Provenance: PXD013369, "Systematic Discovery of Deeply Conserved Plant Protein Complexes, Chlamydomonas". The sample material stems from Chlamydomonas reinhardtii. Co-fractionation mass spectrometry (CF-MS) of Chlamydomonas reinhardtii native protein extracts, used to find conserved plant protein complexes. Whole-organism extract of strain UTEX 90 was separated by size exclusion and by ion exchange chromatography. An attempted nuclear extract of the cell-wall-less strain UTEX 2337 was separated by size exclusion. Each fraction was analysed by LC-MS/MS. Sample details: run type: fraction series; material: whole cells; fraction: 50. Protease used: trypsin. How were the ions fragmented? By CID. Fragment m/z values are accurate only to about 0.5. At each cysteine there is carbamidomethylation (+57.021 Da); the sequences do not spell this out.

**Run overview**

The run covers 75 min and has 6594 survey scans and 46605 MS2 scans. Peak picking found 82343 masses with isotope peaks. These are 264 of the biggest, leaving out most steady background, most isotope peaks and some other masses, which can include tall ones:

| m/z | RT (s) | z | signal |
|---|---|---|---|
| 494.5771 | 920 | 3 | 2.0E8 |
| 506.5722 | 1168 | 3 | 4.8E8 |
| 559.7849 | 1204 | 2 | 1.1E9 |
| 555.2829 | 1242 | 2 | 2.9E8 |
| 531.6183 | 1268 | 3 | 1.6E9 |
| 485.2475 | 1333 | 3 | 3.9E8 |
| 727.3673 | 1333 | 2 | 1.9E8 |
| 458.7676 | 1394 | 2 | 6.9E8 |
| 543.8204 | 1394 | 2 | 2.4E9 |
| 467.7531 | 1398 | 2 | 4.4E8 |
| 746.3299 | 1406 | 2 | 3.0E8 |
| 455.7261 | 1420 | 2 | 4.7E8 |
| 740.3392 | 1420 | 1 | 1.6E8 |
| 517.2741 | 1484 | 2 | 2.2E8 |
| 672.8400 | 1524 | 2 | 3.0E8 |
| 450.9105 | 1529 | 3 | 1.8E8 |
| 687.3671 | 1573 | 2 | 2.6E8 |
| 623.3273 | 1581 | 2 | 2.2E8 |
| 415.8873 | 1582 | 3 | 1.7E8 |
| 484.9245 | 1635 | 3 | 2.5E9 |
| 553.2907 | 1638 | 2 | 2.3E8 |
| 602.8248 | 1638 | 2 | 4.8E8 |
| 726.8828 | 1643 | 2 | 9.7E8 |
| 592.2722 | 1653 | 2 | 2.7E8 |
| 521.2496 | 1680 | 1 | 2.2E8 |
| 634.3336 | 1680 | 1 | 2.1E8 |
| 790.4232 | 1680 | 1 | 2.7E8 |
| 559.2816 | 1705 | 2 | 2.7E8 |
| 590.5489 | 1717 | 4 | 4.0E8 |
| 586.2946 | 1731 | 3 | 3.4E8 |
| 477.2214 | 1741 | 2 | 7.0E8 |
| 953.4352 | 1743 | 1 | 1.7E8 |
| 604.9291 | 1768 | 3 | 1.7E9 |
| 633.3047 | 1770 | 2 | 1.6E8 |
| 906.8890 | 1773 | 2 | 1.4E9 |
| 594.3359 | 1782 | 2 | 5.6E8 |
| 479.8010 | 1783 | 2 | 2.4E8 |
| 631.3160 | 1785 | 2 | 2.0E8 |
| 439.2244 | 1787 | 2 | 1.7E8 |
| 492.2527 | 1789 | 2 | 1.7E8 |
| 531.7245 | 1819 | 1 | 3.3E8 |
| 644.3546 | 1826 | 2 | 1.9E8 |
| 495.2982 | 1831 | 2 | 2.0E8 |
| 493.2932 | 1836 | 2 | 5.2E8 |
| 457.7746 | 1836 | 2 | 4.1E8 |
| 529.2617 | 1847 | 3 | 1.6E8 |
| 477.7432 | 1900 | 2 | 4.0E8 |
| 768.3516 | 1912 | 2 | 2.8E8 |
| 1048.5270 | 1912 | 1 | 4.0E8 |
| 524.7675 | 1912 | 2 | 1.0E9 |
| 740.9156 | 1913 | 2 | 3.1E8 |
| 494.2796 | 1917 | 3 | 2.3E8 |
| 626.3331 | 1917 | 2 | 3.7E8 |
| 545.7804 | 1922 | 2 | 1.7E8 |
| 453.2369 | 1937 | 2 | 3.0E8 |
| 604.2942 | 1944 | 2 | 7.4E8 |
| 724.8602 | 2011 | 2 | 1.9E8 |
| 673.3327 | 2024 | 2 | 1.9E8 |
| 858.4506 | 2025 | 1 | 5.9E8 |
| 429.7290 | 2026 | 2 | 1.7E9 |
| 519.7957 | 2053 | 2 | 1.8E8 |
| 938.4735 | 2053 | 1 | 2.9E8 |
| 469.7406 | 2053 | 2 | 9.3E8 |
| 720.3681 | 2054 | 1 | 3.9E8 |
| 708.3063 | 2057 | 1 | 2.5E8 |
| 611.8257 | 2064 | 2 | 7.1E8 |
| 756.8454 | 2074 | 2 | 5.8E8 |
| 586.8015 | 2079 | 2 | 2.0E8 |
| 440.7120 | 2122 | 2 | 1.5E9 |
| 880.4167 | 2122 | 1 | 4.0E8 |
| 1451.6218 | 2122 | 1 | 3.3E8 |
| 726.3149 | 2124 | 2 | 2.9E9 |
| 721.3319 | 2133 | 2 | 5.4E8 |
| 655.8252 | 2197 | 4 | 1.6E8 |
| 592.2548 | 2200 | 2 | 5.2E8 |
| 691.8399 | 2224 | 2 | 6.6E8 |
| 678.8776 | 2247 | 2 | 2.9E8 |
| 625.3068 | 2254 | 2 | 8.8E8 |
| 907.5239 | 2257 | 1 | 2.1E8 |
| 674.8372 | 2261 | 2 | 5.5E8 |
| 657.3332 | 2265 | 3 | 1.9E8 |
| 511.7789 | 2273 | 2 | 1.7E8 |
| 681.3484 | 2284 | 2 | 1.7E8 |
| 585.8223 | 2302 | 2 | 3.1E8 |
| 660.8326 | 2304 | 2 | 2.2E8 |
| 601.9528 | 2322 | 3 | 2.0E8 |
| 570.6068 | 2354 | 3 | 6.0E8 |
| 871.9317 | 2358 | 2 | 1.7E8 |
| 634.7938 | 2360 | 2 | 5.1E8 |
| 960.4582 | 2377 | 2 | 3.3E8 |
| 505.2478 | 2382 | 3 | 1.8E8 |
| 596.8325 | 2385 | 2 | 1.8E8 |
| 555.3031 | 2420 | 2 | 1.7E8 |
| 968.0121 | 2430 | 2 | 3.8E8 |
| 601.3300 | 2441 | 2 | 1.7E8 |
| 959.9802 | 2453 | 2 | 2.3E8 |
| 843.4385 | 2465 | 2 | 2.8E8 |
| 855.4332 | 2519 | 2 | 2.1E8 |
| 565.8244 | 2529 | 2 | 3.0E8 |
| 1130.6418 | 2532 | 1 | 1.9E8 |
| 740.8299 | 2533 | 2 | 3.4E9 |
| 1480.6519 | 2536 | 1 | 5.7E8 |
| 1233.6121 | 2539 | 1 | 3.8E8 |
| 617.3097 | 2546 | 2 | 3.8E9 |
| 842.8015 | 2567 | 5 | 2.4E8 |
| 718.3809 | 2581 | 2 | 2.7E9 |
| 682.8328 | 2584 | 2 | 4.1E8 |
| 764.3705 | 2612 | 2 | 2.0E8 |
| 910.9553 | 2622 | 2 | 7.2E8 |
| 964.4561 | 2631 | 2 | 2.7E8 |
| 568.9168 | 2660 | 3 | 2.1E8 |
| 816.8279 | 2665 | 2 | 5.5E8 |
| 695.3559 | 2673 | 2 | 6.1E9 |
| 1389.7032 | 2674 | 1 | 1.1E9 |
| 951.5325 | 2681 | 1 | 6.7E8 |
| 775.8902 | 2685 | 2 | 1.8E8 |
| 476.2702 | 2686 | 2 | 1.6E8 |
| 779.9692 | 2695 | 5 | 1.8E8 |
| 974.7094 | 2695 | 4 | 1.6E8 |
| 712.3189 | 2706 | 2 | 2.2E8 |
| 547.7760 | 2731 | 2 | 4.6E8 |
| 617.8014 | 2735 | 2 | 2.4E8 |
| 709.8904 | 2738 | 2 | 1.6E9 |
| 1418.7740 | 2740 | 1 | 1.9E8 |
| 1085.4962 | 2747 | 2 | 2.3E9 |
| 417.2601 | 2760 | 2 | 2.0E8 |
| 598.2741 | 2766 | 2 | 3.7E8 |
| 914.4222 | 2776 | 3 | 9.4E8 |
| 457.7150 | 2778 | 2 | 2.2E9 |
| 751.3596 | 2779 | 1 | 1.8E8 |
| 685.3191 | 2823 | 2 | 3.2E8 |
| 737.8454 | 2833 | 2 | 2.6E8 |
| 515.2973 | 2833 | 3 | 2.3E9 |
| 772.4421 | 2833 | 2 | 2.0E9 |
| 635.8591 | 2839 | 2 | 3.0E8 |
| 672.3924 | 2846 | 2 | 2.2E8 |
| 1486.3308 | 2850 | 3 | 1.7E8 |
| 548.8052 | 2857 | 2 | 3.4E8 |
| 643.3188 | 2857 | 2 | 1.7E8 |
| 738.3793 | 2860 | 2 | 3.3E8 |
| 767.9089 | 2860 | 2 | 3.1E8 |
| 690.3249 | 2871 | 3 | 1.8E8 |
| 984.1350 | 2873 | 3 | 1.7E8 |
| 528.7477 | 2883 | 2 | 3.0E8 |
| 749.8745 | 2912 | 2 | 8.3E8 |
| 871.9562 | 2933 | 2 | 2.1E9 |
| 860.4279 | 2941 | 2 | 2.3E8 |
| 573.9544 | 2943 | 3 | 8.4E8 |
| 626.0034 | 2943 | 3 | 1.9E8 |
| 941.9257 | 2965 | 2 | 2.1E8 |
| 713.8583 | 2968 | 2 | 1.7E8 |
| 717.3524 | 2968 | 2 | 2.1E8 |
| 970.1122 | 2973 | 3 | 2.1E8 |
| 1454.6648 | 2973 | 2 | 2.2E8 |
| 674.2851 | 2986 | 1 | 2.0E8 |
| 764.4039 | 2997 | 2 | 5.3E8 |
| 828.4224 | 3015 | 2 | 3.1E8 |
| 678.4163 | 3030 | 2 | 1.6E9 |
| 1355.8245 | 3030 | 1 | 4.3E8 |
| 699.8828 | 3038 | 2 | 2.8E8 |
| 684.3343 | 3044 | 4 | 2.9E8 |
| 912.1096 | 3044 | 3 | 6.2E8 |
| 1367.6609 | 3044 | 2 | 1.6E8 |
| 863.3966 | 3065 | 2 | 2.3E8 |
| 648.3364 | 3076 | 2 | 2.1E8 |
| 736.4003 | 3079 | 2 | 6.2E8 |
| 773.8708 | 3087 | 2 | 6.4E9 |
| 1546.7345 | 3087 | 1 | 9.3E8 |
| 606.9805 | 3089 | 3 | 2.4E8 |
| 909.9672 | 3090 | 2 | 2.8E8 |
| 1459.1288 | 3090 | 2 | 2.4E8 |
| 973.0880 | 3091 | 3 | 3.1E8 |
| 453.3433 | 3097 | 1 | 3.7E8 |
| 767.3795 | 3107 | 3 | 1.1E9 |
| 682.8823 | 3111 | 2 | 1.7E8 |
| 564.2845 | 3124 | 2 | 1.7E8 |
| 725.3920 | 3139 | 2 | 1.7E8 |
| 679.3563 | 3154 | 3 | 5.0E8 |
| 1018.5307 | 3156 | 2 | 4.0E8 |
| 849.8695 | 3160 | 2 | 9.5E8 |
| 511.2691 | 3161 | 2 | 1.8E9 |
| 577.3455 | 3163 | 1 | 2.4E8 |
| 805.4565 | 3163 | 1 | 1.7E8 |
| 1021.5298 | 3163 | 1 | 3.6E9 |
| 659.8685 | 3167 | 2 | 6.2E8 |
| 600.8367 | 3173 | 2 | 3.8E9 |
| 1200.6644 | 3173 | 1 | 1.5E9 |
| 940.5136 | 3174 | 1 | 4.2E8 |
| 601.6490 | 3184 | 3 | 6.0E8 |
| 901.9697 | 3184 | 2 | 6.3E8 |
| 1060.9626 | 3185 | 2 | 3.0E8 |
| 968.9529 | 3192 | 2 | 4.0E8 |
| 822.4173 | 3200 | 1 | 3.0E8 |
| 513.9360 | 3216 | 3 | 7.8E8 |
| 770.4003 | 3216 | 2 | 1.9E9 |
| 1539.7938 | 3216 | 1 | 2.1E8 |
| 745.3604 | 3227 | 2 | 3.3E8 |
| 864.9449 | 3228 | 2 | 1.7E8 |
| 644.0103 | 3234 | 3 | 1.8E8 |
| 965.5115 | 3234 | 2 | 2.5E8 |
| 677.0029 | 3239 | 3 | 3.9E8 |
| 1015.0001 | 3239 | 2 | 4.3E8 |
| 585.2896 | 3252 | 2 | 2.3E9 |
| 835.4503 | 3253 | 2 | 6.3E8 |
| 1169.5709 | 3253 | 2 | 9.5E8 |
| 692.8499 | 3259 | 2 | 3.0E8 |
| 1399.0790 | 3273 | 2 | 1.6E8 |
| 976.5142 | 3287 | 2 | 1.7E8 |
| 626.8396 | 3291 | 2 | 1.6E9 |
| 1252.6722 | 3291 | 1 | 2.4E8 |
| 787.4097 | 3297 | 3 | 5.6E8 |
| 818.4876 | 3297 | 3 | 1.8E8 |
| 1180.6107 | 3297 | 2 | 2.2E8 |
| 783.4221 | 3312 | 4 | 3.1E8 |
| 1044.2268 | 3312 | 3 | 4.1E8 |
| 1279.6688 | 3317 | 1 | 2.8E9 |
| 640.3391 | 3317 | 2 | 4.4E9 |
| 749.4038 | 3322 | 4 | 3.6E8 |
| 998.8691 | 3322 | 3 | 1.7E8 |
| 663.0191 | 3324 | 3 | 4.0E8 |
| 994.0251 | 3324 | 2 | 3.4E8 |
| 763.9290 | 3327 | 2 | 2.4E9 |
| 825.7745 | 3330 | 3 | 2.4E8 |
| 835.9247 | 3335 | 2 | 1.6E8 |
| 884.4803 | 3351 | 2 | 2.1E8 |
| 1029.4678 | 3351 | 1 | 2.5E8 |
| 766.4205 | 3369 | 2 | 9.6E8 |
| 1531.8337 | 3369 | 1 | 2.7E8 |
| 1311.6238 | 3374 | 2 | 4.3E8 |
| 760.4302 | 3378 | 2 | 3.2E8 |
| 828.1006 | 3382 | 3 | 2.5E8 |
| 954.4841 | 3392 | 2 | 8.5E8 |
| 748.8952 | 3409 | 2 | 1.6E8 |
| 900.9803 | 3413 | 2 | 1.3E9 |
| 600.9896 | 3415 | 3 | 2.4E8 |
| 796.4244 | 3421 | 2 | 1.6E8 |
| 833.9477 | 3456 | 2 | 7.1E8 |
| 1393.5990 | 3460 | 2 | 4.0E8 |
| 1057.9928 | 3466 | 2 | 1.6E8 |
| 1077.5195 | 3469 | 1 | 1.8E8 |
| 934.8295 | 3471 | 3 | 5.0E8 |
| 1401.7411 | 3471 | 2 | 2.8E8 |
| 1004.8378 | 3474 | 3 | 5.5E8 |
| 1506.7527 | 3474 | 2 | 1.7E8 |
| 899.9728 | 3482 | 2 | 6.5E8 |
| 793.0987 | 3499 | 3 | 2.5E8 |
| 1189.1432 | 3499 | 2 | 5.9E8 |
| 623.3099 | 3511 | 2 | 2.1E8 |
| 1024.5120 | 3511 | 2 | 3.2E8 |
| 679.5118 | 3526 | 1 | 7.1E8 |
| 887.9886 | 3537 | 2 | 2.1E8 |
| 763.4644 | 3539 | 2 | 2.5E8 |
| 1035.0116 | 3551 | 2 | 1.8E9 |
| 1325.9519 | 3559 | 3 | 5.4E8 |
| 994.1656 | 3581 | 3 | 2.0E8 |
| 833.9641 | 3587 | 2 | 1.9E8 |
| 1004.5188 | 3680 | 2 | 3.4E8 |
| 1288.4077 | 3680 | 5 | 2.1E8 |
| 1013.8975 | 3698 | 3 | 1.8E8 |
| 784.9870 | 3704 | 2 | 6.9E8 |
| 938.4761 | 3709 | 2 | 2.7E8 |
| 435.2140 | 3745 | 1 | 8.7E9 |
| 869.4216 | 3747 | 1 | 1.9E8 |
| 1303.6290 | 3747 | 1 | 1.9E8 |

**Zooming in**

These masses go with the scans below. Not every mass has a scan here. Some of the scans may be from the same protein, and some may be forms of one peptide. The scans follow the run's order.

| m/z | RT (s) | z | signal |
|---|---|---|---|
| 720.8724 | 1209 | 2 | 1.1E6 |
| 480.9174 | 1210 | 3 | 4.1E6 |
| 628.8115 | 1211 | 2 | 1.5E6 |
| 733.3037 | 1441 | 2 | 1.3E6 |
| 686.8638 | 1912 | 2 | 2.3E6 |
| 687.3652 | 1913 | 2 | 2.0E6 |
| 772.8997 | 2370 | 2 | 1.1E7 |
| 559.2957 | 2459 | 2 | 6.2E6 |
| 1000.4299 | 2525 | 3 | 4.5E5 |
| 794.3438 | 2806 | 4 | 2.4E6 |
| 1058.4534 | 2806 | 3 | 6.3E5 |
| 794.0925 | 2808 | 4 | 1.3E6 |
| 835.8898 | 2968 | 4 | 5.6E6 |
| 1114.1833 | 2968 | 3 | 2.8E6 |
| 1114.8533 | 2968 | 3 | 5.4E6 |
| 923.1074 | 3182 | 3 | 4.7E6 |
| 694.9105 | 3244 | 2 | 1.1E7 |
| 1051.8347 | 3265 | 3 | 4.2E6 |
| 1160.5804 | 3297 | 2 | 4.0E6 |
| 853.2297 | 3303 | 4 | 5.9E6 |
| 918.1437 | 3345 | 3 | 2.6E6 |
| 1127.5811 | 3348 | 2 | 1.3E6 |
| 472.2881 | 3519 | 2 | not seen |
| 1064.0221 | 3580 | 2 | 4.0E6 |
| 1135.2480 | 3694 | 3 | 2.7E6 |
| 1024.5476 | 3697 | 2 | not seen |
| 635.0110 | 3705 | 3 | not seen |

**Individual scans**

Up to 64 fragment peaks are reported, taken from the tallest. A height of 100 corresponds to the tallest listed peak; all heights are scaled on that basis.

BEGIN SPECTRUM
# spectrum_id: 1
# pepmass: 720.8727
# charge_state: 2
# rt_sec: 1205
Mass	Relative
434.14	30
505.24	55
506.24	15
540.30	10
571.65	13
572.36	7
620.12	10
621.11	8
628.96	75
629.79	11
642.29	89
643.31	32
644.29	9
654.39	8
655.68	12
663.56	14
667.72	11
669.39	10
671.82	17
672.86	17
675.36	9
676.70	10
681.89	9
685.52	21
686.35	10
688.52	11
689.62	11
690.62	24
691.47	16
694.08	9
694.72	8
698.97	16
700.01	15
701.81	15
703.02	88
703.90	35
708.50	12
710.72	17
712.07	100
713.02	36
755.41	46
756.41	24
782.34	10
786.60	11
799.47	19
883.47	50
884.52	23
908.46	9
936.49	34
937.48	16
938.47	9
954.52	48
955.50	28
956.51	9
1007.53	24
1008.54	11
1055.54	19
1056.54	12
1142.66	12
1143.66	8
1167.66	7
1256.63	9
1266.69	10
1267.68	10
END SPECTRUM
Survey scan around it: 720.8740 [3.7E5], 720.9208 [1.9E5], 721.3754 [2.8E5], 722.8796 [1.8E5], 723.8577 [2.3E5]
Putative peptide: AINSTAQLHACVR (high)
Ions assigned: {"parent-18^2": 712.07, "y5": 642.29, "y11^2": 628.96, "y4": 505.24, "y7": 883.47, "y8": 954.52, "y6": 755.41, "b9": 936.49, "y5+i": 643.31, "y3": 434.14, "y8+i": 955.50, "b10": 1007.53, "y6+i": 756.41, "y7+i": 884.52, "y12^2": 685.52, "y9": 1055.54, "b8": 799.47, "y4+i": 506.24, "y9+i": 1056.54, "y10": 1142.66, "b10+i": 1008.54, "b12": 1266.69, "b12+i": 1267.68, "b6-18": 540.30, "b8-17": 782.34, "b7-17": 669.39, "y11": 1256.63, "a9": 908.46, "y10+i": 1143.66, "b11": 1167.66}

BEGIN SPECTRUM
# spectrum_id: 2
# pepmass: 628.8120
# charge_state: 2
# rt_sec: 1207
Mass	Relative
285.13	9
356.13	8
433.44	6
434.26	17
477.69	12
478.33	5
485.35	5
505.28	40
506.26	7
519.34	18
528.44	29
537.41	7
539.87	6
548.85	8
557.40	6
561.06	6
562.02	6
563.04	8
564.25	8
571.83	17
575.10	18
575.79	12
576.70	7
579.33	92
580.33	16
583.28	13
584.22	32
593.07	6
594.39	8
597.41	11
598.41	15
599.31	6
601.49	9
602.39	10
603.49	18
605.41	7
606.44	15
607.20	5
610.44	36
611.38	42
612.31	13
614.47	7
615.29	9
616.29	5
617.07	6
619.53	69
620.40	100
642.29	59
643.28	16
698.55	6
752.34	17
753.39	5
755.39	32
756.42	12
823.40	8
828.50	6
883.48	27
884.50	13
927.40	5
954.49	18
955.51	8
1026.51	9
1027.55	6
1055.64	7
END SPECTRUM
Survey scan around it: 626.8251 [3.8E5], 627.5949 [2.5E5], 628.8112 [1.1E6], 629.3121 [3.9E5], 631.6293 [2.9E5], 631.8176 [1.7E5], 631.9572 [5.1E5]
Against scan 1, the neutral mass is about 184.12 Da lighter. The two peak together, so the shorter may have broken off the longer in the ion source. The peaks in common include that scan's y3, y4, y5, y6, y7, y8 and y9. Shifted by that mass: that scan's b8 to 615.29 (b6 here), b9 to 752.34 (b7 here), b10 to 823.40 (b8 here).
Putative peptide: NSTAQLHACVR (high)
Ions assigned: {"parent-18^2": 619.53, "y5": 642.29, "y4": 505.28, "y6": 755.39, "y9^2": 528.44, "y7": 883.48, "y8": 954.49, "b7": 752.34, "y10^2": 571.83, "y3": 434.26, "y5+i": 643.28, "y7+i": 884.50, "y6+i": 756.42, "y8^2": 477.69, "b6": 615.29, "b3-18": 285.13, "b8": 823.40, "y8+i": 955.51, "b4-18": 356.13, "y4+i": 506.26, "y9": 1055.64, "b7+i": 753.39}

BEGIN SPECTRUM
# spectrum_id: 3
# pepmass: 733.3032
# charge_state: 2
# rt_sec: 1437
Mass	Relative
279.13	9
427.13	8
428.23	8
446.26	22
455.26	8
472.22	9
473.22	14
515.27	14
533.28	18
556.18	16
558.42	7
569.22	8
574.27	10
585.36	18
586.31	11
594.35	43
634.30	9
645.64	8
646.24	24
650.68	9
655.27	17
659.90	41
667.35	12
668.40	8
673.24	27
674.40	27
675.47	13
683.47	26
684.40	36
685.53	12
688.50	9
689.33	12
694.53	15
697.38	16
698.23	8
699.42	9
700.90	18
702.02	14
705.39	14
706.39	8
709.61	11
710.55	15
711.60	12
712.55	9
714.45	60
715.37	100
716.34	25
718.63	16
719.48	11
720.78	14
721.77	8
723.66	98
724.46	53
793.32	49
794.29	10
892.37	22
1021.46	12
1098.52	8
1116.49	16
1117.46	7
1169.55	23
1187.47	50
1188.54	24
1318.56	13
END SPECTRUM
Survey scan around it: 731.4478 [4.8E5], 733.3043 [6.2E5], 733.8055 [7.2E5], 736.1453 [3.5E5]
Putative peptide: EGEEEVGKEEAME (high)
Ions assigned: {"b11": 1187.47, "y7": 793.32, "b11^2": 594.35, "b12^2 or y12-18^2": 659.90, "b6": 673.24, "b11+i": 1188.54, "b11-18": 1169.55, "y8": 892.37, "b6-18": 655.27, "b10": 1116.49, "b5-18": 556.18, "b12": 1318.56, "y9": 1021.46, "b5": 574.27, "y7+i": 794.29, "y2": 279.13, "b4-18": 427.13, "b10-18": 1098.52, "b10+i": 1117.46}

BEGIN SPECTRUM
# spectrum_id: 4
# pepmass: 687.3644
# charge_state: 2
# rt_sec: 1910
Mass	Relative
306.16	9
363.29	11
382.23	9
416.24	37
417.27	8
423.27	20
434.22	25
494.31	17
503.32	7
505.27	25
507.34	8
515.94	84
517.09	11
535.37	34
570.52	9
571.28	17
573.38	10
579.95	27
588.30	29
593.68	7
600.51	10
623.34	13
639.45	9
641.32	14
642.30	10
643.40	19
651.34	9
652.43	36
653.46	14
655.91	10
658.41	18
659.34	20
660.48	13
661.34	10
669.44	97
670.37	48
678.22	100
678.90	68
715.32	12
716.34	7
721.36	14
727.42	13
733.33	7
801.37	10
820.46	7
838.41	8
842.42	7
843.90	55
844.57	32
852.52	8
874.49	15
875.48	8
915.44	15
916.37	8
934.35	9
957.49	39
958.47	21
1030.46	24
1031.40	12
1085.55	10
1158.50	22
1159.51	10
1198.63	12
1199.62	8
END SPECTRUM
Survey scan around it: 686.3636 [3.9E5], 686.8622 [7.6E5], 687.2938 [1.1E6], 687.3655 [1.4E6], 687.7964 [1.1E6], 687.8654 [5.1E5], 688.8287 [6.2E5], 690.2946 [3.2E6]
Putative peptide: NLDRSELEAGLR selected as M+1 (high)
Ions assigned: {"parent-18^2": 678.22, "y9^2": 515.94, "b8": 957.49, "y4": 416.24, "y9": 1030.46, "b8+i": 958.47, "y6": 658.41, "y8": 874.49, "b11": 1198.63, "b6": 715.32, "y9+i": 1031.40, "b10": 1085.55, "y10^2": 573.38, "b11+i": 1199.62, "y4+i": 417.27, "y8+i": 875.48, "b6+i": 716.34}

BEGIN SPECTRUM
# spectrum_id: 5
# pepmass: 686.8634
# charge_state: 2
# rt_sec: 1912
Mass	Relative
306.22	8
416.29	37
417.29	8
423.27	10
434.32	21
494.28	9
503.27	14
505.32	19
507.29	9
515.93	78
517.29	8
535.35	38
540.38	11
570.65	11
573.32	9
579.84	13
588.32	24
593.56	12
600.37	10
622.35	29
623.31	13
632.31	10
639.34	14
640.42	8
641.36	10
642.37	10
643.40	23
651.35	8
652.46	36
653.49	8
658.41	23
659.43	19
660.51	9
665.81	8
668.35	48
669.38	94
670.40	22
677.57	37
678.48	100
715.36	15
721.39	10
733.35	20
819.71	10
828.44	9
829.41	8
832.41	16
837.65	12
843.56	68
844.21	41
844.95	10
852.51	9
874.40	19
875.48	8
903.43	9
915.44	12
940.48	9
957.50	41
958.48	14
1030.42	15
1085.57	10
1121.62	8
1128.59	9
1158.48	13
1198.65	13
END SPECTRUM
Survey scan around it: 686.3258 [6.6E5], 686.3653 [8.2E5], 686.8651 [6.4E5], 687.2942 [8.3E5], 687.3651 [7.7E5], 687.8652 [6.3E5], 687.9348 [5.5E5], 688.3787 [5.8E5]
Putative peptide: NLDRSELEAGLR (high)
Ions assigned: {"y9^2": 515.93, "b8": 957.50, "parent-18^2": 677.57, "y4": 416.29, "y6": 658.41, "y8": 874.40, "b6": 715.36, "b8+i": 958.48, "b11": 1198.65, "y6-17": 641.36, "b10": 1085.57, "y10-17": 1128.59, "b8-17": 940.48, "b7": 828.44, "y10^2": 573.32, "y4+i": 417.29, "y8+i": 875.48}

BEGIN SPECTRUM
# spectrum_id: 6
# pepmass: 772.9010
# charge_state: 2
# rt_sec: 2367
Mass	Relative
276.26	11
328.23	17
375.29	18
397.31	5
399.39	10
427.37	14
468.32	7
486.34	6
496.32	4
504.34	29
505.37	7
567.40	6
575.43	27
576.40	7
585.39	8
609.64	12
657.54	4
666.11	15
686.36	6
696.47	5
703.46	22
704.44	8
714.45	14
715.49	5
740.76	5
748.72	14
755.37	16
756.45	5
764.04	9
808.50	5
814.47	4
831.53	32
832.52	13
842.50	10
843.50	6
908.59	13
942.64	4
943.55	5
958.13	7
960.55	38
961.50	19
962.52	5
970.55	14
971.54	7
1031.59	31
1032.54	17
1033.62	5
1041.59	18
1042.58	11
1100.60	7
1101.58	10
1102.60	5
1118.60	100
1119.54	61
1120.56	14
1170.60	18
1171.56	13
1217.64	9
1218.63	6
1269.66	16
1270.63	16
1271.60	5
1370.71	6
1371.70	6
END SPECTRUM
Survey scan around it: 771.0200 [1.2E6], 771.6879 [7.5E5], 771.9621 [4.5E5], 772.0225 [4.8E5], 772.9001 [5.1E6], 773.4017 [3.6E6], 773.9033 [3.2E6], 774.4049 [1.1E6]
Putative peptide: VDLVSAEQQAEVTR (high)
Ions assigned: {"y10": 1118.60, "y10+i": 1119.54, "y8": 960.55, "y7": 831.53, "y9": 1031.59, "y4": 504.34, "y5": 575.43, "y6": 703.46, "y8+i": 961.50, "y3": 375.29, "b11": 1170.60, "b10": 1041.59, "y9+i": 1032.54, "b3": 328.23, "b12": 1269.66, "b12+i": 1270.63, "y12^2": 666.11, "b4": 427.37, "b7": 714.45, "b9": 970.55, "y7+i": 832.52, "b11+i": 1171.56, "y11^2": 609.64, "b10+i": 1042.58, "y2": 276.26, "b8": 842.50, "a4": 399.39, "y10-17": 1101.58, "parent-18^2": 764.04, "y11": 1217.64, "b6": 585.39, "y6+i": 704.44, "y5+i": 576.40, "b9+i": 971.54, "y4+i": 505.37, "y10-18": 1100.60, "y11+i": 1218.63, "b6-18": 567.40, "b13+i": 1371.70, "b8+i": 843.50, "b13": 1370.71, "y8-17": 943.55, "b7+i": 715.49, "b7-18": 696.47, "y10-17+i": 1102.60, "b5-18": 496.32}

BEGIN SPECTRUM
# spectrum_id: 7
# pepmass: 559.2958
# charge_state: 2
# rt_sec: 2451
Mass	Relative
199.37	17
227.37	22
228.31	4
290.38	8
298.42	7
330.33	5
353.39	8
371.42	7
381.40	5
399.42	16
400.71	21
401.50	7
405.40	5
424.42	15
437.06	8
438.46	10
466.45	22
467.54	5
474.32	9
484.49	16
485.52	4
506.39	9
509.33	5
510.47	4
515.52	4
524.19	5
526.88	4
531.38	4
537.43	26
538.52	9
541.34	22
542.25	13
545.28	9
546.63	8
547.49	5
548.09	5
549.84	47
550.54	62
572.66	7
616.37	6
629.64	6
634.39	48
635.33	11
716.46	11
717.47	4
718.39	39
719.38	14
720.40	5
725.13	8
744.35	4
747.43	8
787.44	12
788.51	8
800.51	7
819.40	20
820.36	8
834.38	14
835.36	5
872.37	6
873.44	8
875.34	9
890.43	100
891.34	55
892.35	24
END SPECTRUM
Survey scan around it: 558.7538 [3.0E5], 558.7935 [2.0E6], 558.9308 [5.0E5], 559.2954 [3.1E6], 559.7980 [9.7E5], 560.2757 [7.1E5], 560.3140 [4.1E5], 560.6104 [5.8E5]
Putative peptide: GLLSIAGTDDR (high)
Ions assigned: {"parent-18^2": 550.54, "y6": 634.39, "b6-18": 537.43, "b5-18": 466.45, "b5": 484.49, "y8": 834.38, "y6+i": 635.33, "y5-18": 545.28, "y9^2": 474.32, "y4": 506.39, "b6-18+i": 538.52, "y7": 747.43, "b4-18": 353.39, "y2": 290.38, "a9": 800.51, "b4": 371.42, "y6-18": 616.37, "b5-18+i": 467.54, "y8+i": 835.36, "y3": 405.40, "b5+i": 485.52}

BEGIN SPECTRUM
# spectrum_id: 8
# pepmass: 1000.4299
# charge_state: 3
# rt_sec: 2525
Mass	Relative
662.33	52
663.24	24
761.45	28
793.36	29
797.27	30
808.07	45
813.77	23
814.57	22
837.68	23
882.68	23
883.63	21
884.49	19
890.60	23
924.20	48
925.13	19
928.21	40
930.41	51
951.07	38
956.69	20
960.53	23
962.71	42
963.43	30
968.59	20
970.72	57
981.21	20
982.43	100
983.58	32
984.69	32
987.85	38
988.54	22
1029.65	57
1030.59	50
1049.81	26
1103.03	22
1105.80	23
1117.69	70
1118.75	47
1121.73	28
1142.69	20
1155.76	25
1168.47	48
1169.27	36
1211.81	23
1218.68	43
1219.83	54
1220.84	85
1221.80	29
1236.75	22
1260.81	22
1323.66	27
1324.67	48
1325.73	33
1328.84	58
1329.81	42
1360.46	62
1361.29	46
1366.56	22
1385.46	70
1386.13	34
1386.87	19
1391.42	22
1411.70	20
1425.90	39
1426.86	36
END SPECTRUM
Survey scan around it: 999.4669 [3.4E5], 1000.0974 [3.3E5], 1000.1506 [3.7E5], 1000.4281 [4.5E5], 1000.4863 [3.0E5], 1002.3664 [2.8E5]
Putative peptide: VEIGEEVEM[+15.9949]GEGEKEGEEEVGKEEAME selected as M+2 (fairly high)
Ions assigned: {"y25^2": 1385.46, "b25^2": 1360.46, "y24^2": 1328.84, "b24^2": 1324.67, "b11": 1218.68, "b26^2": 1425.90, "b26^3": 951.07, "y14^2": 797.27, "y7": 793.36, "y20^2": 1121.73, "y16^2": 890.60, "b20^2": 1103.03}

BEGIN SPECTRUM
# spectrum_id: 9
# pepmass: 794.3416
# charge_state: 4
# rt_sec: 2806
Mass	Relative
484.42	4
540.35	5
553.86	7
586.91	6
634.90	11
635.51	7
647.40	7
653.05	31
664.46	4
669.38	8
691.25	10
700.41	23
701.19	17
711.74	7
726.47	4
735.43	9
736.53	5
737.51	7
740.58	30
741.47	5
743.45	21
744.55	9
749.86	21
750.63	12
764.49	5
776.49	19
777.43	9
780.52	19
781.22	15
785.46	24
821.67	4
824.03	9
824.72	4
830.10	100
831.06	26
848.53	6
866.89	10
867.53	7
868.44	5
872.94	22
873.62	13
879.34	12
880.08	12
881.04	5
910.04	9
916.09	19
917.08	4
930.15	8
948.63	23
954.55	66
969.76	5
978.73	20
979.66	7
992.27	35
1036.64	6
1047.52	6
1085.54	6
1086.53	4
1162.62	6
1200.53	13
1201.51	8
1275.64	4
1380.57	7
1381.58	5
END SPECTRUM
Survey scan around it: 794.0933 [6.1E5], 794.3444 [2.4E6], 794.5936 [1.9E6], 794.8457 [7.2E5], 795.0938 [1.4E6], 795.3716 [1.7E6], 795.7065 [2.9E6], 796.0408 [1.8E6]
Putative peptide: EAIDEEMERDPTVCVMGEDVGHYGGSYK selected as M+1 (high)
Ions assigned: {"y15^2": 830.10, "y25^3": 954.55, "y18^3": 653.05, "y13^2": 700.41, "y23^3": 872.94, "y14^2": 749.86, "y18^2": 978.73, "y24^3": 916.09, "b10-18": 1200.53, "y12^2": 634.90, "y19^3": 691.25, "y17^2": 930.15, "b6-18": 669.38, "b9-18": 1085.54, "b5-18": 540.35, "y9^2": 484.42}

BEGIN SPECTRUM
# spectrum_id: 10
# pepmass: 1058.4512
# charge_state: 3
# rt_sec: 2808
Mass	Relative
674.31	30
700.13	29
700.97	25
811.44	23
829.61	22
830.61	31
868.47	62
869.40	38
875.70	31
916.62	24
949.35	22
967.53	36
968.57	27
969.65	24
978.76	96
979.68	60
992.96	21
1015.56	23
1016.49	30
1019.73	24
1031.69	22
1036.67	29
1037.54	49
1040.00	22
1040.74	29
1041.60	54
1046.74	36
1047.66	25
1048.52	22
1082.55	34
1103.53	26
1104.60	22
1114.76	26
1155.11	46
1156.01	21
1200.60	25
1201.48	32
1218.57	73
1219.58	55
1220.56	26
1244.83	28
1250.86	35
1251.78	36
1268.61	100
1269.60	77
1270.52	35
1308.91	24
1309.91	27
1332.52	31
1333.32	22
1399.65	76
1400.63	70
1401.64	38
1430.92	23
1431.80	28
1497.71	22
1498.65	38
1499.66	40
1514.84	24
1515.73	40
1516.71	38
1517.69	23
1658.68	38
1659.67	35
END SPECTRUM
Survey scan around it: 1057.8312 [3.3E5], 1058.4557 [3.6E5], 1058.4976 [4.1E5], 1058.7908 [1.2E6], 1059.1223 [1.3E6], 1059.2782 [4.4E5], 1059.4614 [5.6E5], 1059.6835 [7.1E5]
Putative peptide: EAIDEEMERDPTVCVMGEDVGHYGGSYK (high)
Ions assigned: {"y12": 1268.61, "y18^2": 978.76, "y12+i": 1269.60, "y13": 1399.65, "b10": 1218.57, "y13+i": 1400.63, "y8": 868.47, "b10+i": 1219.58, "y14+i": 1499.66, "b13": 1515.73, "y8+i": 869.40, "y14": 1498.65, "b13+i": 1516.71, "y15": 1658.68, "y9": 967.53, "b18^2": 1046.74, "y15+i": 1659.67, "b22^2": 1250.86, "y10": 1082.55, "b10-17": 1201.48, "b23^2": 1332.52, "y6": 674.31, "y9+i": 968.57, "b9": 1103.53, "b10-18": 1200.60, "y23^2": 1308.91, "y27^3": 1015.56, "y25^2": 1430.92, "y7": 811.44, "b13-18": 1497.71, "b9+i": 1104.60}

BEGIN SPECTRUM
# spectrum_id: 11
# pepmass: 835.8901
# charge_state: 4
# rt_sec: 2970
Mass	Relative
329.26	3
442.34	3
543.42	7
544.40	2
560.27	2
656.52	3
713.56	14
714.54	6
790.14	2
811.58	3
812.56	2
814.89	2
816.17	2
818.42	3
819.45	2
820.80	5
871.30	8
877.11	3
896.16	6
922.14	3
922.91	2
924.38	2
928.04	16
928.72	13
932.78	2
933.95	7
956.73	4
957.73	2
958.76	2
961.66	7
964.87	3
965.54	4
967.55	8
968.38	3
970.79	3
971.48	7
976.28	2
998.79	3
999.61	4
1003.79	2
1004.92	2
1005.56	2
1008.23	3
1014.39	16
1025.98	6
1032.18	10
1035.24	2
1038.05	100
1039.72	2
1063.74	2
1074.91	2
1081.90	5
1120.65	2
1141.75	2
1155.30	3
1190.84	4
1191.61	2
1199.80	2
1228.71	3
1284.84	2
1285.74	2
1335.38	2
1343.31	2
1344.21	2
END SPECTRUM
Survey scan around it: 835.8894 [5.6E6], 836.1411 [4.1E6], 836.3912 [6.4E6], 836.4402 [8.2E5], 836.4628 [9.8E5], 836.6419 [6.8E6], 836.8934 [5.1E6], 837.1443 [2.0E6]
Putative peptide: VMAEEPDFLTSDGSDHQHDSSVGSVGLTLPGR (fairly high)
Ions assigned: {"y27^3": 928.04, "y7": 713.56, "y5": 543.42, "y7+i": 714.54, "y10": 956.73, "y4": 442.34, "y6": 656.52, "y3": 329.26, "y23^2": 1155.30, "b5": 560.27, "y10+i": 957.73, "y5+i": 544.40}

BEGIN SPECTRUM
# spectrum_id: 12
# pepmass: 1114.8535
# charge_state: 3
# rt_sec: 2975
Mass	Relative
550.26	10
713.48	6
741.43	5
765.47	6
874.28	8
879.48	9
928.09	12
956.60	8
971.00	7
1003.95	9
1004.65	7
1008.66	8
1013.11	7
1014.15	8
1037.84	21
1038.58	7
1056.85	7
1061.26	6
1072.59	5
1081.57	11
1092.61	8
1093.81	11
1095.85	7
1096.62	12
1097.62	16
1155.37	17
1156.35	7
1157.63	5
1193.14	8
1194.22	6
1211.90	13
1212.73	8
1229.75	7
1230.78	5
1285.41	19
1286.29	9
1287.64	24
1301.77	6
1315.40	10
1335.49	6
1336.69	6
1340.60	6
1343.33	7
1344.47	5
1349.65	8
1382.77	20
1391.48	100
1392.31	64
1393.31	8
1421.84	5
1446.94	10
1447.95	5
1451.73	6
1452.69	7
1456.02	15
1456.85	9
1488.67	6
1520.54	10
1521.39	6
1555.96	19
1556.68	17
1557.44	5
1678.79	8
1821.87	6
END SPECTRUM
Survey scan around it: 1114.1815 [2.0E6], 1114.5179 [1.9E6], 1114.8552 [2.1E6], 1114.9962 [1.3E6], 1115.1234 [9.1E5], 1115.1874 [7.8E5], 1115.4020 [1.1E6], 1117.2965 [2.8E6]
Putative peptide: VMAEEPDFLTSDGSDHQHDSSVGSVGLTLPGR selected as M+2 (medium); VMAEEPDFLTSDGSDHQ[+0.9840]HDSSVGSVGLTLPGR selected as M+1 (very low)
A deamidated peptide is hard to tell from a heavier isotope of the unmodified one.
Ions assigned for the first candidate: {"y27^2": 1391.48, "y30^2": 1555.96, "y25^2": 1285.41, "y23^2": 1155.37, "y28^2": 1456.02, "y24^2": 1211.90, "y27^3": 928.09, "y31^3": 1081.57, "y29^2": 1520.54, "y28-18^2": 1446.94, "y20^2": 1003.95, "y10": 956.60, "y29^3": 1014.15, "y17^2": 874.28, "b22^2": 1193.14, "y28^3": 971.00, "y13": 1229.75, "y11-17": 1038.58, "b12": 1335.49, "a14": 1451.73, "b12+i": 1336.69, "y7": 713.48, "y21^2": 1061.26, "y13+i": 1230.78, "y15^2": 741.43}

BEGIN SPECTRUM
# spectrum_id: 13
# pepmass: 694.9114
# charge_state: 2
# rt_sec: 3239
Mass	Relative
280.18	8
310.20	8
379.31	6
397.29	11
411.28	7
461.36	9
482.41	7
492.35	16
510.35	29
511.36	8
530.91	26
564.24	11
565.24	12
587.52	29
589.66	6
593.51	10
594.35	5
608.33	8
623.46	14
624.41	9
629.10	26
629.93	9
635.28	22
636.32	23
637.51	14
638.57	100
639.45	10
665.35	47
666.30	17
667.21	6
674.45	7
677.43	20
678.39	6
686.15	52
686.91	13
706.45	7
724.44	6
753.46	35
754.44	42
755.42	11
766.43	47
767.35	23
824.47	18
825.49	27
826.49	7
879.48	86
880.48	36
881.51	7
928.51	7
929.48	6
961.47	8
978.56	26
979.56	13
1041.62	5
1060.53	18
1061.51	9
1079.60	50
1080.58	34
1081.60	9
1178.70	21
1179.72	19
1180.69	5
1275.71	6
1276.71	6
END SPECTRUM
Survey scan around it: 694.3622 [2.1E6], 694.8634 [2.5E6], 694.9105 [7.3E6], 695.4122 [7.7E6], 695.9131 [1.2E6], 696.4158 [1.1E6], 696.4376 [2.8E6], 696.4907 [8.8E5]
Putative peptide: IPVTVITGFLGSGK (medium); LPVTVITGFLGSGK (very low)
Mass alone cannot separate the I and L versions.
Ions assigned for the first candidate: {"y13^2": 638.57, "y9": 879.48, "parent-18^2": 686.15, "y11": 1079.60, "y8": 766.43, "y7": 665.35, "y9+i": 880.48, "y11+i": 1080.58, "b5": 510.35, "y10": 978.56, "y8+i": 767.35, "y12": 1178.70, "y12+i": 1179.72, "y7+i": 666.30, "b5-18": 492.35, "b6": 623.46, "y10+i": 979.56, "y5": 461.36, "y6": 608.33, "b5+i": 511.36, "b3": 310.20, "b4": 411.28, "b7-18": 706.45, "b9": 928.51, "a5": 482.41, "y13": 1275.71, "b7": 724.44, "y13+i": 1276.71, "b10": 1041.62}

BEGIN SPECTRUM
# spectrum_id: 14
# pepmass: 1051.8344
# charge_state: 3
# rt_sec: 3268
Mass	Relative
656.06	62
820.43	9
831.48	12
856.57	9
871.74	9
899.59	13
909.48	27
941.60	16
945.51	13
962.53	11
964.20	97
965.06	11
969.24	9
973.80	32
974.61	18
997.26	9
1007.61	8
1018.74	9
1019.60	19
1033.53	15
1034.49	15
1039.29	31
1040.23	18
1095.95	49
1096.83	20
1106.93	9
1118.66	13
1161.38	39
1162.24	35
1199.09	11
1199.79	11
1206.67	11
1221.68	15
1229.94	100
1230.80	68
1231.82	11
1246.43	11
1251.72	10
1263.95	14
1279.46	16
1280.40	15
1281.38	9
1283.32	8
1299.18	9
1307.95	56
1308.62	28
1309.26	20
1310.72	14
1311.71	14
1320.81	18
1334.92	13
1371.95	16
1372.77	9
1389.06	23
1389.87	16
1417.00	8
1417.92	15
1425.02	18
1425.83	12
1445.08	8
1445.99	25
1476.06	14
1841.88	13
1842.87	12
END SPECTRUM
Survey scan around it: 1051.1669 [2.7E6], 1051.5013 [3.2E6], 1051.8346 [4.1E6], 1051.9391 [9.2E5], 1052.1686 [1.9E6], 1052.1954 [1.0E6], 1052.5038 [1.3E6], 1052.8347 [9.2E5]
Putative peptide: YVFQGVHMLMGFASSADGVGRPWAPGEER selected as M+2 (high)
Ions assigned: {"y23^2": 1229.94, "y27^3": 964.20, "y12^2": 656.06, "y25^2": 1307.95, "y21^2": 1095.95, "y22^2": 1161.38, "y19^2": 973.80, "y20^2": 1039.29, "b27^2": 1425.02, "y26^2": 1371.95, "y24^2": 1279.46, "y8 or b18-17^2": 941.60, "y12": 1310.72, "y12+i": 1311.71, "b17": 1841.88, "b17+i": 1842.87, "b7": 831.48, "b10": 1206.67, "b8": 962.53, "y17^2": 871.74, "y27^2": 1445.08, "b24^2": 1283.32}

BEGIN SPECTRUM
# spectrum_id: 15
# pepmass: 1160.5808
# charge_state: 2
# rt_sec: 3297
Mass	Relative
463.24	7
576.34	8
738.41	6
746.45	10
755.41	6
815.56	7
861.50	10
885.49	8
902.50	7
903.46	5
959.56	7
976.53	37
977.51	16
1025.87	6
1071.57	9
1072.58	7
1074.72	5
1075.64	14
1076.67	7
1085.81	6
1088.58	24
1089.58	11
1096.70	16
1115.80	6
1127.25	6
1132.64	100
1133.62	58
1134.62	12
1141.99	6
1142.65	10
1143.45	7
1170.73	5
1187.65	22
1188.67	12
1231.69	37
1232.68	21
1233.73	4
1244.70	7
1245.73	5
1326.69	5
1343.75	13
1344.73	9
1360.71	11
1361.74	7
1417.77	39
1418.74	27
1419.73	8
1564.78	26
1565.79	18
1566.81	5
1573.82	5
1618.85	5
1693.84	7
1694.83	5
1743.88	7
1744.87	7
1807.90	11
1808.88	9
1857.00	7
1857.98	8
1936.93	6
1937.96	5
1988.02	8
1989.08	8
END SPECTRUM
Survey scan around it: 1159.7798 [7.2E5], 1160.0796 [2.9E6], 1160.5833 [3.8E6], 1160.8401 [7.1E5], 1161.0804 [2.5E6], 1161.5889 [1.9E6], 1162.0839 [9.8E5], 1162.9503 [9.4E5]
Putative peptide: VAVIENEFGEVGVDDGLLMNAK selected as M+1 (high)
Ions assigned: {"y11": 1132.64, "y11+i": 1133.62, "y14": 1417.77, "y12": 1231.69, "y9": 976.53, "y14+i": 1418.74, "y15": 1564.78, "b10": 1088.58, "b11": 1187.65, "y12+i": 1232.68, "y15+i": 1565.79, "y9+i": 977.51, "y10": 1075.64, "b13": 1343.75, "b11+i": 1188.67, "y13": 1360.71, "b10+i": 1089.58, "y17": 1807.90, "y8": 861.50, "y7": 746.45, "b10-17": 1071.57, "y17+i": 1808.88, "b13+i": 1344.73, "b18+i": 1857.98, "b8-17": 885.49, "y5": 576.34, "b19+i": 1989.08, "b19": 1988.02, "b18": 1857.00, "b12": 1244.70, "b17+i": 1744.87, "b8": 902.50, "y13+i": 1361.74, "b10-17+i": 1072.58, "b17": 1743.88, "y16": 1693.84, "y10+i": 1076.67, "y4": 463.24, "b9": 959.56, "b7": 755.41, "b7-17": 738.41, "y18": 1936.93, "b11-17": 1170.73, "y16+i": 1694.83, "b13-17": 1326.69, "b8+i": 903.46, "y18+i": 1937.96, "b15": 1573.82, "b12+i": 1245.73}

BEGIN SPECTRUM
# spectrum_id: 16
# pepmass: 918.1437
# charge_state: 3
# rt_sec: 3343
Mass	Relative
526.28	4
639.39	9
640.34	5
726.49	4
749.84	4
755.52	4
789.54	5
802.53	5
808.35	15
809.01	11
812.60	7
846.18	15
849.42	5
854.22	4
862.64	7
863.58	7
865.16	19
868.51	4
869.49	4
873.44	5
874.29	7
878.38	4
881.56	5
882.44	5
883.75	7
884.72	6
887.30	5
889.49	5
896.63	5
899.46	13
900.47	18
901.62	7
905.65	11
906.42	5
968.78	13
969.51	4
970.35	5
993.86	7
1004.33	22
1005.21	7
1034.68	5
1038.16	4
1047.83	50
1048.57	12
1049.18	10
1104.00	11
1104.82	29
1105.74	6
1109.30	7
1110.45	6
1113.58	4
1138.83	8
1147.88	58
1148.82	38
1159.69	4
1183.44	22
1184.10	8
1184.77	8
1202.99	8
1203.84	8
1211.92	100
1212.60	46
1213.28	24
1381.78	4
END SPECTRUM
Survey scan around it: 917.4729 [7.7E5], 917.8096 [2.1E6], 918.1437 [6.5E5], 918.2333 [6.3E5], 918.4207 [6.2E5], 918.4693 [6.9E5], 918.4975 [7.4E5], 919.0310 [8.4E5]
Putative peptide: TGGIGASLSAVIHESLFNELDHEVVR selected as M+2 (fairly high)
Ions assigned: {"y22^2": 1211.92, "y20^2": 1147.88, "y18^2": 1047.83, "y17^2": 1004.33, "y21^2": 1183.44, "y24^3": 865.16, "y23^3": 846.18, "y22^3": 808.35, "y16^2": 968.78, "y19^2": 1104.00, "y5": 639.39, "y14^2": 862.64, "y5+i": 640.34, "y7-18": 849.42, "b7-18": 526.28}

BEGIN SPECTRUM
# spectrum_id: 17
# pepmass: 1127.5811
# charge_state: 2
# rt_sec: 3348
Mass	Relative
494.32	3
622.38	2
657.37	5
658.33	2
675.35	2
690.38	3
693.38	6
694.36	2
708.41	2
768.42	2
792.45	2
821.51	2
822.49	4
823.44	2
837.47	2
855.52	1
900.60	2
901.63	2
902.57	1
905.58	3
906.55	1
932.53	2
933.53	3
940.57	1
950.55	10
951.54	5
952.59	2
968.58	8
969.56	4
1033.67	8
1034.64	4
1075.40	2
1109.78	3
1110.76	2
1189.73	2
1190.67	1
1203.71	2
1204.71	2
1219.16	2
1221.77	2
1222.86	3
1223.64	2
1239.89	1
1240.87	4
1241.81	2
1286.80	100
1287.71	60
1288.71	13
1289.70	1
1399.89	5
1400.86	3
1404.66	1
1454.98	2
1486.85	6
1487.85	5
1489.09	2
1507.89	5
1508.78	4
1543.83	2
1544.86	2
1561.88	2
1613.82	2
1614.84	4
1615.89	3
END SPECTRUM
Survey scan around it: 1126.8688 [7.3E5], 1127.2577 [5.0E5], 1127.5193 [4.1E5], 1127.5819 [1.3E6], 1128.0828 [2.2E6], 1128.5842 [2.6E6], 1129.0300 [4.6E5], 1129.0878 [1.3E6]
Putative peptide: LESYFQSIPGVQLVACSTVR (high)
Ions assigned: {"y12": 1286.80, "y12+i": 1287.71, "b8-18": 950.55, "y9": 1033.67, "b8": 968.58, "y6": 693.38, "y14": 1486.85, "y14+i": 1487.85, "y13": 1399.89, "b8+i": 969.56, "y9+i": 1034.64, "y13+i": 1400.86, "y8": 905.58, "b11-18": 1203.71, "y6-18": 675.35, "y7": 792.45, "b14": 1561.88, "y6+i": 694.36, "y8+i": 906.55}

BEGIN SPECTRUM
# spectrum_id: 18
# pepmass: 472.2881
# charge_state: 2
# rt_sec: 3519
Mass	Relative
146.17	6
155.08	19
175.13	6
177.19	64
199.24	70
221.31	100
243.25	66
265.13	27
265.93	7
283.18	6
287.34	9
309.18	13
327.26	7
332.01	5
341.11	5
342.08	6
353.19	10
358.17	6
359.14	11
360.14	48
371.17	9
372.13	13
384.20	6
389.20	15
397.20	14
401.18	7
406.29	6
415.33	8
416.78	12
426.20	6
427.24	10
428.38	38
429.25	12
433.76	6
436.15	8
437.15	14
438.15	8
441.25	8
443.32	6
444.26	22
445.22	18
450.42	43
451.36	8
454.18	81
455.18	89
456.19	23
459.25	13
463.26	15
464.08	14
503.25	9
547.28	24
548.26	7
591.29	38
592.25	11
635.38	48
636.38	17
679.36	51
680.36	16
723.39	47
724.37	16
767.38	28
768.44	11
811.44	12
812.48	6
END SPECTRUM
Putative peptide: no peptide assigned

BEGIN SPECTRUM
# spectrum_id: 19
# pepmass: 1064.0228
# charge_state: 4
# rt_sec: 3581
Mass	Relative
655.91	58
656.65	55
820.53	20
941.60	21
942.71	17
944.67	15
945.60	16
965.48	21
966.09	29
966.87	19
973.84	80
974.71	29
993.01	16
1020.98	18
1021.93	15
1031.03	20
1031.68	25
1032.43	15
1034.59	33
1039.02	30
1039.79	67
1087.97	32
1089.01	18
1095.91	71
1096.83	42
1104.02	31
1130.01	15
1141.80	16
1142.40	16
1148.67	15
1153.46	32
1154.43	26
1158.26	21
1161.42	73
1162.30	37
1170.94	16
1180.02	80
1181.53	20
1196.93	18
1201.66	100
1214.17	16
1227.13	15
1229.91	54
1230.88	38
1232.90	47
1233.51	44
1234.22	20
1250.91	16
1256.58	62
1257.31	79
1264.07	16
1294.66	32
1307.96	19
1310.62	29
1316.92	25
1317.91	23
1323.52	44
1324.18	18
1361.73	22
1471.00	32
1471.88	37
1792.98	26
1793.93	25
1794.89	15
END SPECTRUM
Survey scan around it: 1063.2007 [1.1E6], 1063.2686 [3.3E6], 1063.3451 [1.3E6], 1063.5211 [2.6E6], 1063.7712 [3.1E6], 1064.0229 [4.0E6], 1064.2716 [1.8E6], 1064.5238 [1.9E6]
Putative peptide: GLLSIAGTDDRYVFQGVHMLMGFASSADGVGRPWAPGEER selected as M+3 (fairly high)
Ions assigned: {"y32^3": 1180.02, "y22^2": 1161.42, "y21^2": 1095.91, "y35^3": 1256.58, "y12^2": 655.91, "y23^2": 1229.91, "y34^3": 1232.90, "b20^2": 1087.97, "b21^2": 1153.46, "b28^2": 1471.00, "b32^3": 1104.02, "y20^2": 1039.02, "y12": 1310.62, "b17": 1792.98, "b17+i": 1793.93, "b13": 1361.73, "b18^2": 965.48, "y8": 941.60, "b19^2": 1031.03, "b22^2": 1181.53, "y25^2": 1307.96, "y31^3": 1141.80}

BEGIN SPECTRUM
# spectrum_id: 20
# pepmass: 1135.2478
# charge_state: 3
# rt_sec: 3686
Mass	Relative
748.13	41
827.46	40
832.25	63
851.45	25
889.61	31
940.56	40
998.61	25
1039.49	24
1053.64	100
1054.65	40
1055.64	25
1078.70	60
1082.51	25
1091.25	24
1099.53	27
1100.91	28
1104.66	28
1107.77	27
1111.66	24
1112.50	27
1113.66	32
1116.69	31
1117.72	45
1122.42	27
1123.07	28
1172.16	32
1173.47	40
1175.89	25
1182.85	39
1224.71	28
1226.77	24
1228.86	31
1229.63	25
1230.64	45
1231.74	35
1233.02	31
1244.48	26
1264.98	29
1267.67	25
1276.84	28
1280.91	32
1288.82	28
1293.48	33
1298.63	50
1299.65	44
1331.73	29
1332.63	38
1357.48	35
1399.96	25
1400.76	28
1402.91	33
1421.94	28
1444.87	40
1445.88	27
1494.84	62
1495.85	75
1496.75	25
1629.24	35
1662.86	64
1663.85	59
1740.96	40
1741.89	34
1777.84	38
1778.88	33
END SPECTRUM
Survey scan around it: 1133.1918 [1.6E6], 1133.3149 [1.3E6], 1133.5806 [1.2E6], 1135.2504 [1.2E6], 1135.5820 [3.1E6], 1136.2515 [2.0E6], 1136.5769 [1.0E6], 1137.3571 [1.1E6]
Putative peptide: DRDIDLVLIETTGLADPAPVAQTFFVDDEVK selected as M+1 (medium); DRDIDLVLIETTGLADPAPVAQ[+0.9840]TFFVDDEVK (very low)
A deamidated peptide is hard to tell from a heavier isotope of the unmodified one.
Ions assigned for the first candidate: {"b9": 1053.64, "y15": 1662.86, "y15^2": 832.25, "y13": 1494.84, "y15+i": 1663.85, "y11": 1298.63, "y11+i": 1299.65, "y13^2": 748.13, "b7": 827.46, "b8": 940.56, "b9+i": 1054.65, "b16": 1740.96, "y16": 1777.84, "b30^2": 1629.24, "b16+i": 1741.89, "y16+i": 1778.88, "y16^2": 889.61, "b24^2": 1276.84, "y24^2": 1288.82, "y9": 1099.53, "b24-18^2": 1267.67, "y22^2": 1175.89, "y8": 998.61, "y9-17": 1082.51, "y7": 851.45, "b26^2": 1399.96}

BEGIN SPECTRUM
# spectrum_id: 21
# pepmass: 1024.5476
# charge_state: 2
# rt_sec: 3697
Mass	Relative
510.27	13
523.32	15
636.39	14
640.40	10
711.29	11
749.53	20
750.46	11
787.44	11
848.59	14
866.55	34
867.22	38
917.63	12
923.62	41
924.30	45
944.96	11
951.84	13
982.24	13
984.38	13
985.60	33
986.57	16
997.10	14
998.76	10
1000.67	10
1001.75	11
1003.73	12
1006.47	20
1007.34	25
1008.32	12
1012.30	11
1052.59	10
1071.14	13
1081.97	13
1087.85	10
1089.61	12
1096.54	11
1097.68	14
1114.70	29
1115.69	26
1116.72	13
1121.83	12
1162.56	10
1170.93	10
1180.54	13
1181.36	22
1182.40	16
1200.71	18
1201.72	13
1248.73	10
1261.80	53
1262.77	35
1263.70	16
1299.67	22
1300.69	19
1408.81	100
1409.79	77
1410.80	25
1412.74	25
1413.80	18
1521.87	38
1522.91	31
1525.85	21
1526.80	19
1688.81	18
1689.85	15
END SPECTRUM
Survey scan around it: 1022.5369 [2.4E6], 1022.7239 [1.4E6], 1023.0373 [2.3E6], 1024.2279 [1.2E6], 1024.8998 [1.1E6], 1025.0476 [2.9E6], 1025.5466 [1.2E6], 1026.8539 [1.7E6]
Putative peptide: SDNPIIFFEHVLLYNVK (high)
Ions assigned: {"y11": 1408.81, "y11+i": 1409.79, "y10": 1261.80, "y15^2": 923.62, "y12": 1521.87, "y10+i": 1262.77, "y14^2": 866.55, "y8": 985.60, "y12+i": 1522.91, "y9": 1114.70, "y9+i": 1115.69, "b12": 1412.74, "b11": 1299.67, "b13": 1525.85, "y6": 749.53, "b13+i": 1526.80, "b11+i": 1300.69, "b12+i": 1413.80, "b10": 1200.71, "b14": 1688.81, "y8+i": 986.57, "b14+i": 1689.85, "y4": 523.32, "y7": 848.59, "y5": 636.39, "y9-17": 1097.68, "b10+i": 1201.72, "b5-17": 510.27, "b7": 787.44, "y6+i": 750.46, "b6": 640.40}

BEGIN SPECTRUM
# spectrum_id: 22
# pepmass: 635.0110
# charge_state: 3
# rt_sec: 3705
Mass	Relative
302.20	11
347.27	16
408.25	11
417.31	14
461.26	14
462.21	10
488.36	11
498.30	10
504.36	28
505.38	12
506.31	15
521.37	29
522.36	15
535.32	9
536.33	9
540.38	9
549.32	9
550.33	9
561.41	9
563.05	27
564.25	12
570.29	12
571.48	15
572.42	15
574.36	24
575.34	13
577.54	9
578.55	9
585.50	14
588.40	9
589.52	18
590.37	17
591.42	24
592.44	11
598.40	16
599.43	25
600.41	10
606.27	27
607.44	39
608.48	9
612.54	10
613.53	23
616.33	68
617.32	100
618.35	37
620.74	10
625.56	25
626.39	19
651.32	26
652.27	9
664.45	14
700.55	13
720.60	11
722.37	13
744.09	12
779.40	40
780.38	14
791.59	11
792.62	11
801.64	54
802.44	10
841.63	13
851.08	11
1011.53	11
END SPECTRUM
Putative peptide: SDVPLESLLGLGAFSLER (high)
Ions assigned: {"y15^2": 801.64, "y7": 779.40, "y4": 504.36, "b11^2": 563.05, "y5": 651.32, "b12^2": 591.42, "b10^2": 506.31, "y7+i": 780.38, "y3": 417.31, "b14^2": 700.55, "y6": 722.37, "y4+i": 505.38, "b15^2 or y14-18^2": 744.09, "b3": 302.20, "b10": 1011.53, "y16^2": 851.08, "y11^2": 588.40, "y5+i": 652.27}

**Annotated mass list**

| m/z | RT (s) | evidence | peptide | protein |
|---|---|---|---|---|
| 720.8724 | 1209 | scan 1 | AINSTAQLHACVR | ZCP1 (A0A059VIM6) |
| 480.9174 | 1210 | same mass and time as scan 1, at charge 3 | AINSTAQLHACVR | ZCP1 (A0A059VIM6) |
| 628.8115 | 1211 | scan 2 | NSTAQLHACVR | ZCP1 (A0A059VIM6) |
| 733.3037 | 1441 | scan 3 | EGEEEVGKEEAME | ZCP1 (A0A059VIM6) |
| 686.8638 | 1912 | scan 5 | NLDRSELEAGLR | ZCP1 (A0A059VIM6) |
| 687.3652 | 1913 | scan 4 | NLDRSELEAGLR selected as M+1 | ZCP1 (A0A059VIM6) |
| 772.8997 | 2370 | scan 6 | VDLVSAEQQAEVTR | ZCP1 (A0A059VIM6) |
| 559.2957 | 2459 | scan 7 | GLLSIAGTDDR | ZCP1 (A0A059VIM6) |
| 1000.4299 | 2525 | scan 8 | VEIGEEVEM[+15.9949]GEGEKEGEEEVGKEEAME selected as M+2 | ZCP1 (A0A059VIM6) |
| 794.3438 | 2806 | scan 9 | EAIDEEMERDPTVCVMGEDVGHYGGSYK selected as M+1 | pyruvate dehydrogenase (acetyl-transferring) (A0A2K3DYL5) |
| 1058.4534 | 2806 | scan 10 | EAIDEEMERDPTVCVMGEDVGHYGGSYK | pyruvate dehydrogenase (acetyl-transferring) (A0A2K3DYL5) |
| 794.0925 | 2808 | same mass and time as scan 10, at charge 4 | EAIDEEMERDPTVCVMGEDVGHYGGSYK | pyruvate dehydrogenase (acetyl-transferring) (A0A2K3DYL5) |
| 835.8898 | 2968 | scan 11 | VMAEEPDFLTSDGSDHQHDSSVGSVGLTLPGR | ZCP1 (A0A059VIM6) |
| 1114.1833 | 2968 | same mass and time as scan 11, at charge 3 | VMAEEPDFLTSDGSDHQHDSSVGSVGLTLPGR | ZCP1 (A0A059VIM6) |
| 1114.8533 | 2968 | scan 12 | VMAEEPDFLTSDGSDHQHDSSVGSVGLTLPGR selected as M+2 (uncertain) | ZCP1 (A0A059VIM6) |
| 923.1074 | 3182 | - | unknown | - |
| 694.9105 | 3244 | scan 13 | IPVTVITGFLGSGK (I or L uncertain) | ZCP1 (A0A059VIM6) |
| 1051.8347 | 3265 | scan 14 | YVFQGVHMLMGFASSADGVGRPWAPGEER selected as M+2 | ZCP1 (A0A059VIM6) |
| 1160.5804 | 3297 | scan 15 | VAVIENEFGEVGVDDGLLMNAK selected as M+1 | ZCP1 (A0A059VIM6) |
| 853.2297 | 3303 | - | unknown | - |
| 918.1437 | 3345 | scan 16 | TGGIGASLSAVIHESLFNELDHEVVR selected as M+2 | pyruvate dehydrogenase (acetyl-transferring) (A0A2K3DYL5) |
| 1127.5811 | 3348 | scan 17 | LESYFQSIPGVQLVACSTVR | pyruvate dehydrogenase (acetyl-transferring) (A0A2K3DYL5) |
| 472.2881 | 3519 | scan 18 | unknown | - |
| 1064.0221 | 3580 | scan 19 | GLLSIAGTDDRYVFQGVHMLMGFASSADGVGRPWAPGEER selected as M+3 | ZCP1 (A0A059VIM6) |
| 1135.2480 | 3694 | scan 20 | DRDIDLVLIETTGLADPAPVAQTFFVDDEVK selected as M+1 (uncertain) | ZCP1 (A0A059VIM6) |
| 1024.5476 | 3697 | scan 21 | SDNPIIFFEHVLLYNVK | pyruvate dehydrogenase (acetyl-transferring) (A0A2K3DYL5) |
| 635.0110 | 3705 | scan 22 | SDVPLESLLGLGAFSLER | ZCP1 (A0A059VIM6) |

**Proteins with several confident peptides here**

- Scans 1, 2, 3, 4, 5, 6, 7, 8, 11, 12, 13, 14, 15, 19, 20 and 22: 14 peptides of ZCP1 (A0A059VIM6). These scans cover residues 7-20, 37-58, 88-118, 166-179, 183-245, 271-310, 320-331 and 344-370 of its 370 residues.
- Scans 9, 10, 16, 17 and 21: 4 peptides of pyruvate dehydrogenase (acetyl-transferring) (CHLRE_03g194200v5, A0A2K3DYL5). These scans cover residues 51-78, 172-191, 203-219 and 304-329 of its 370 residues.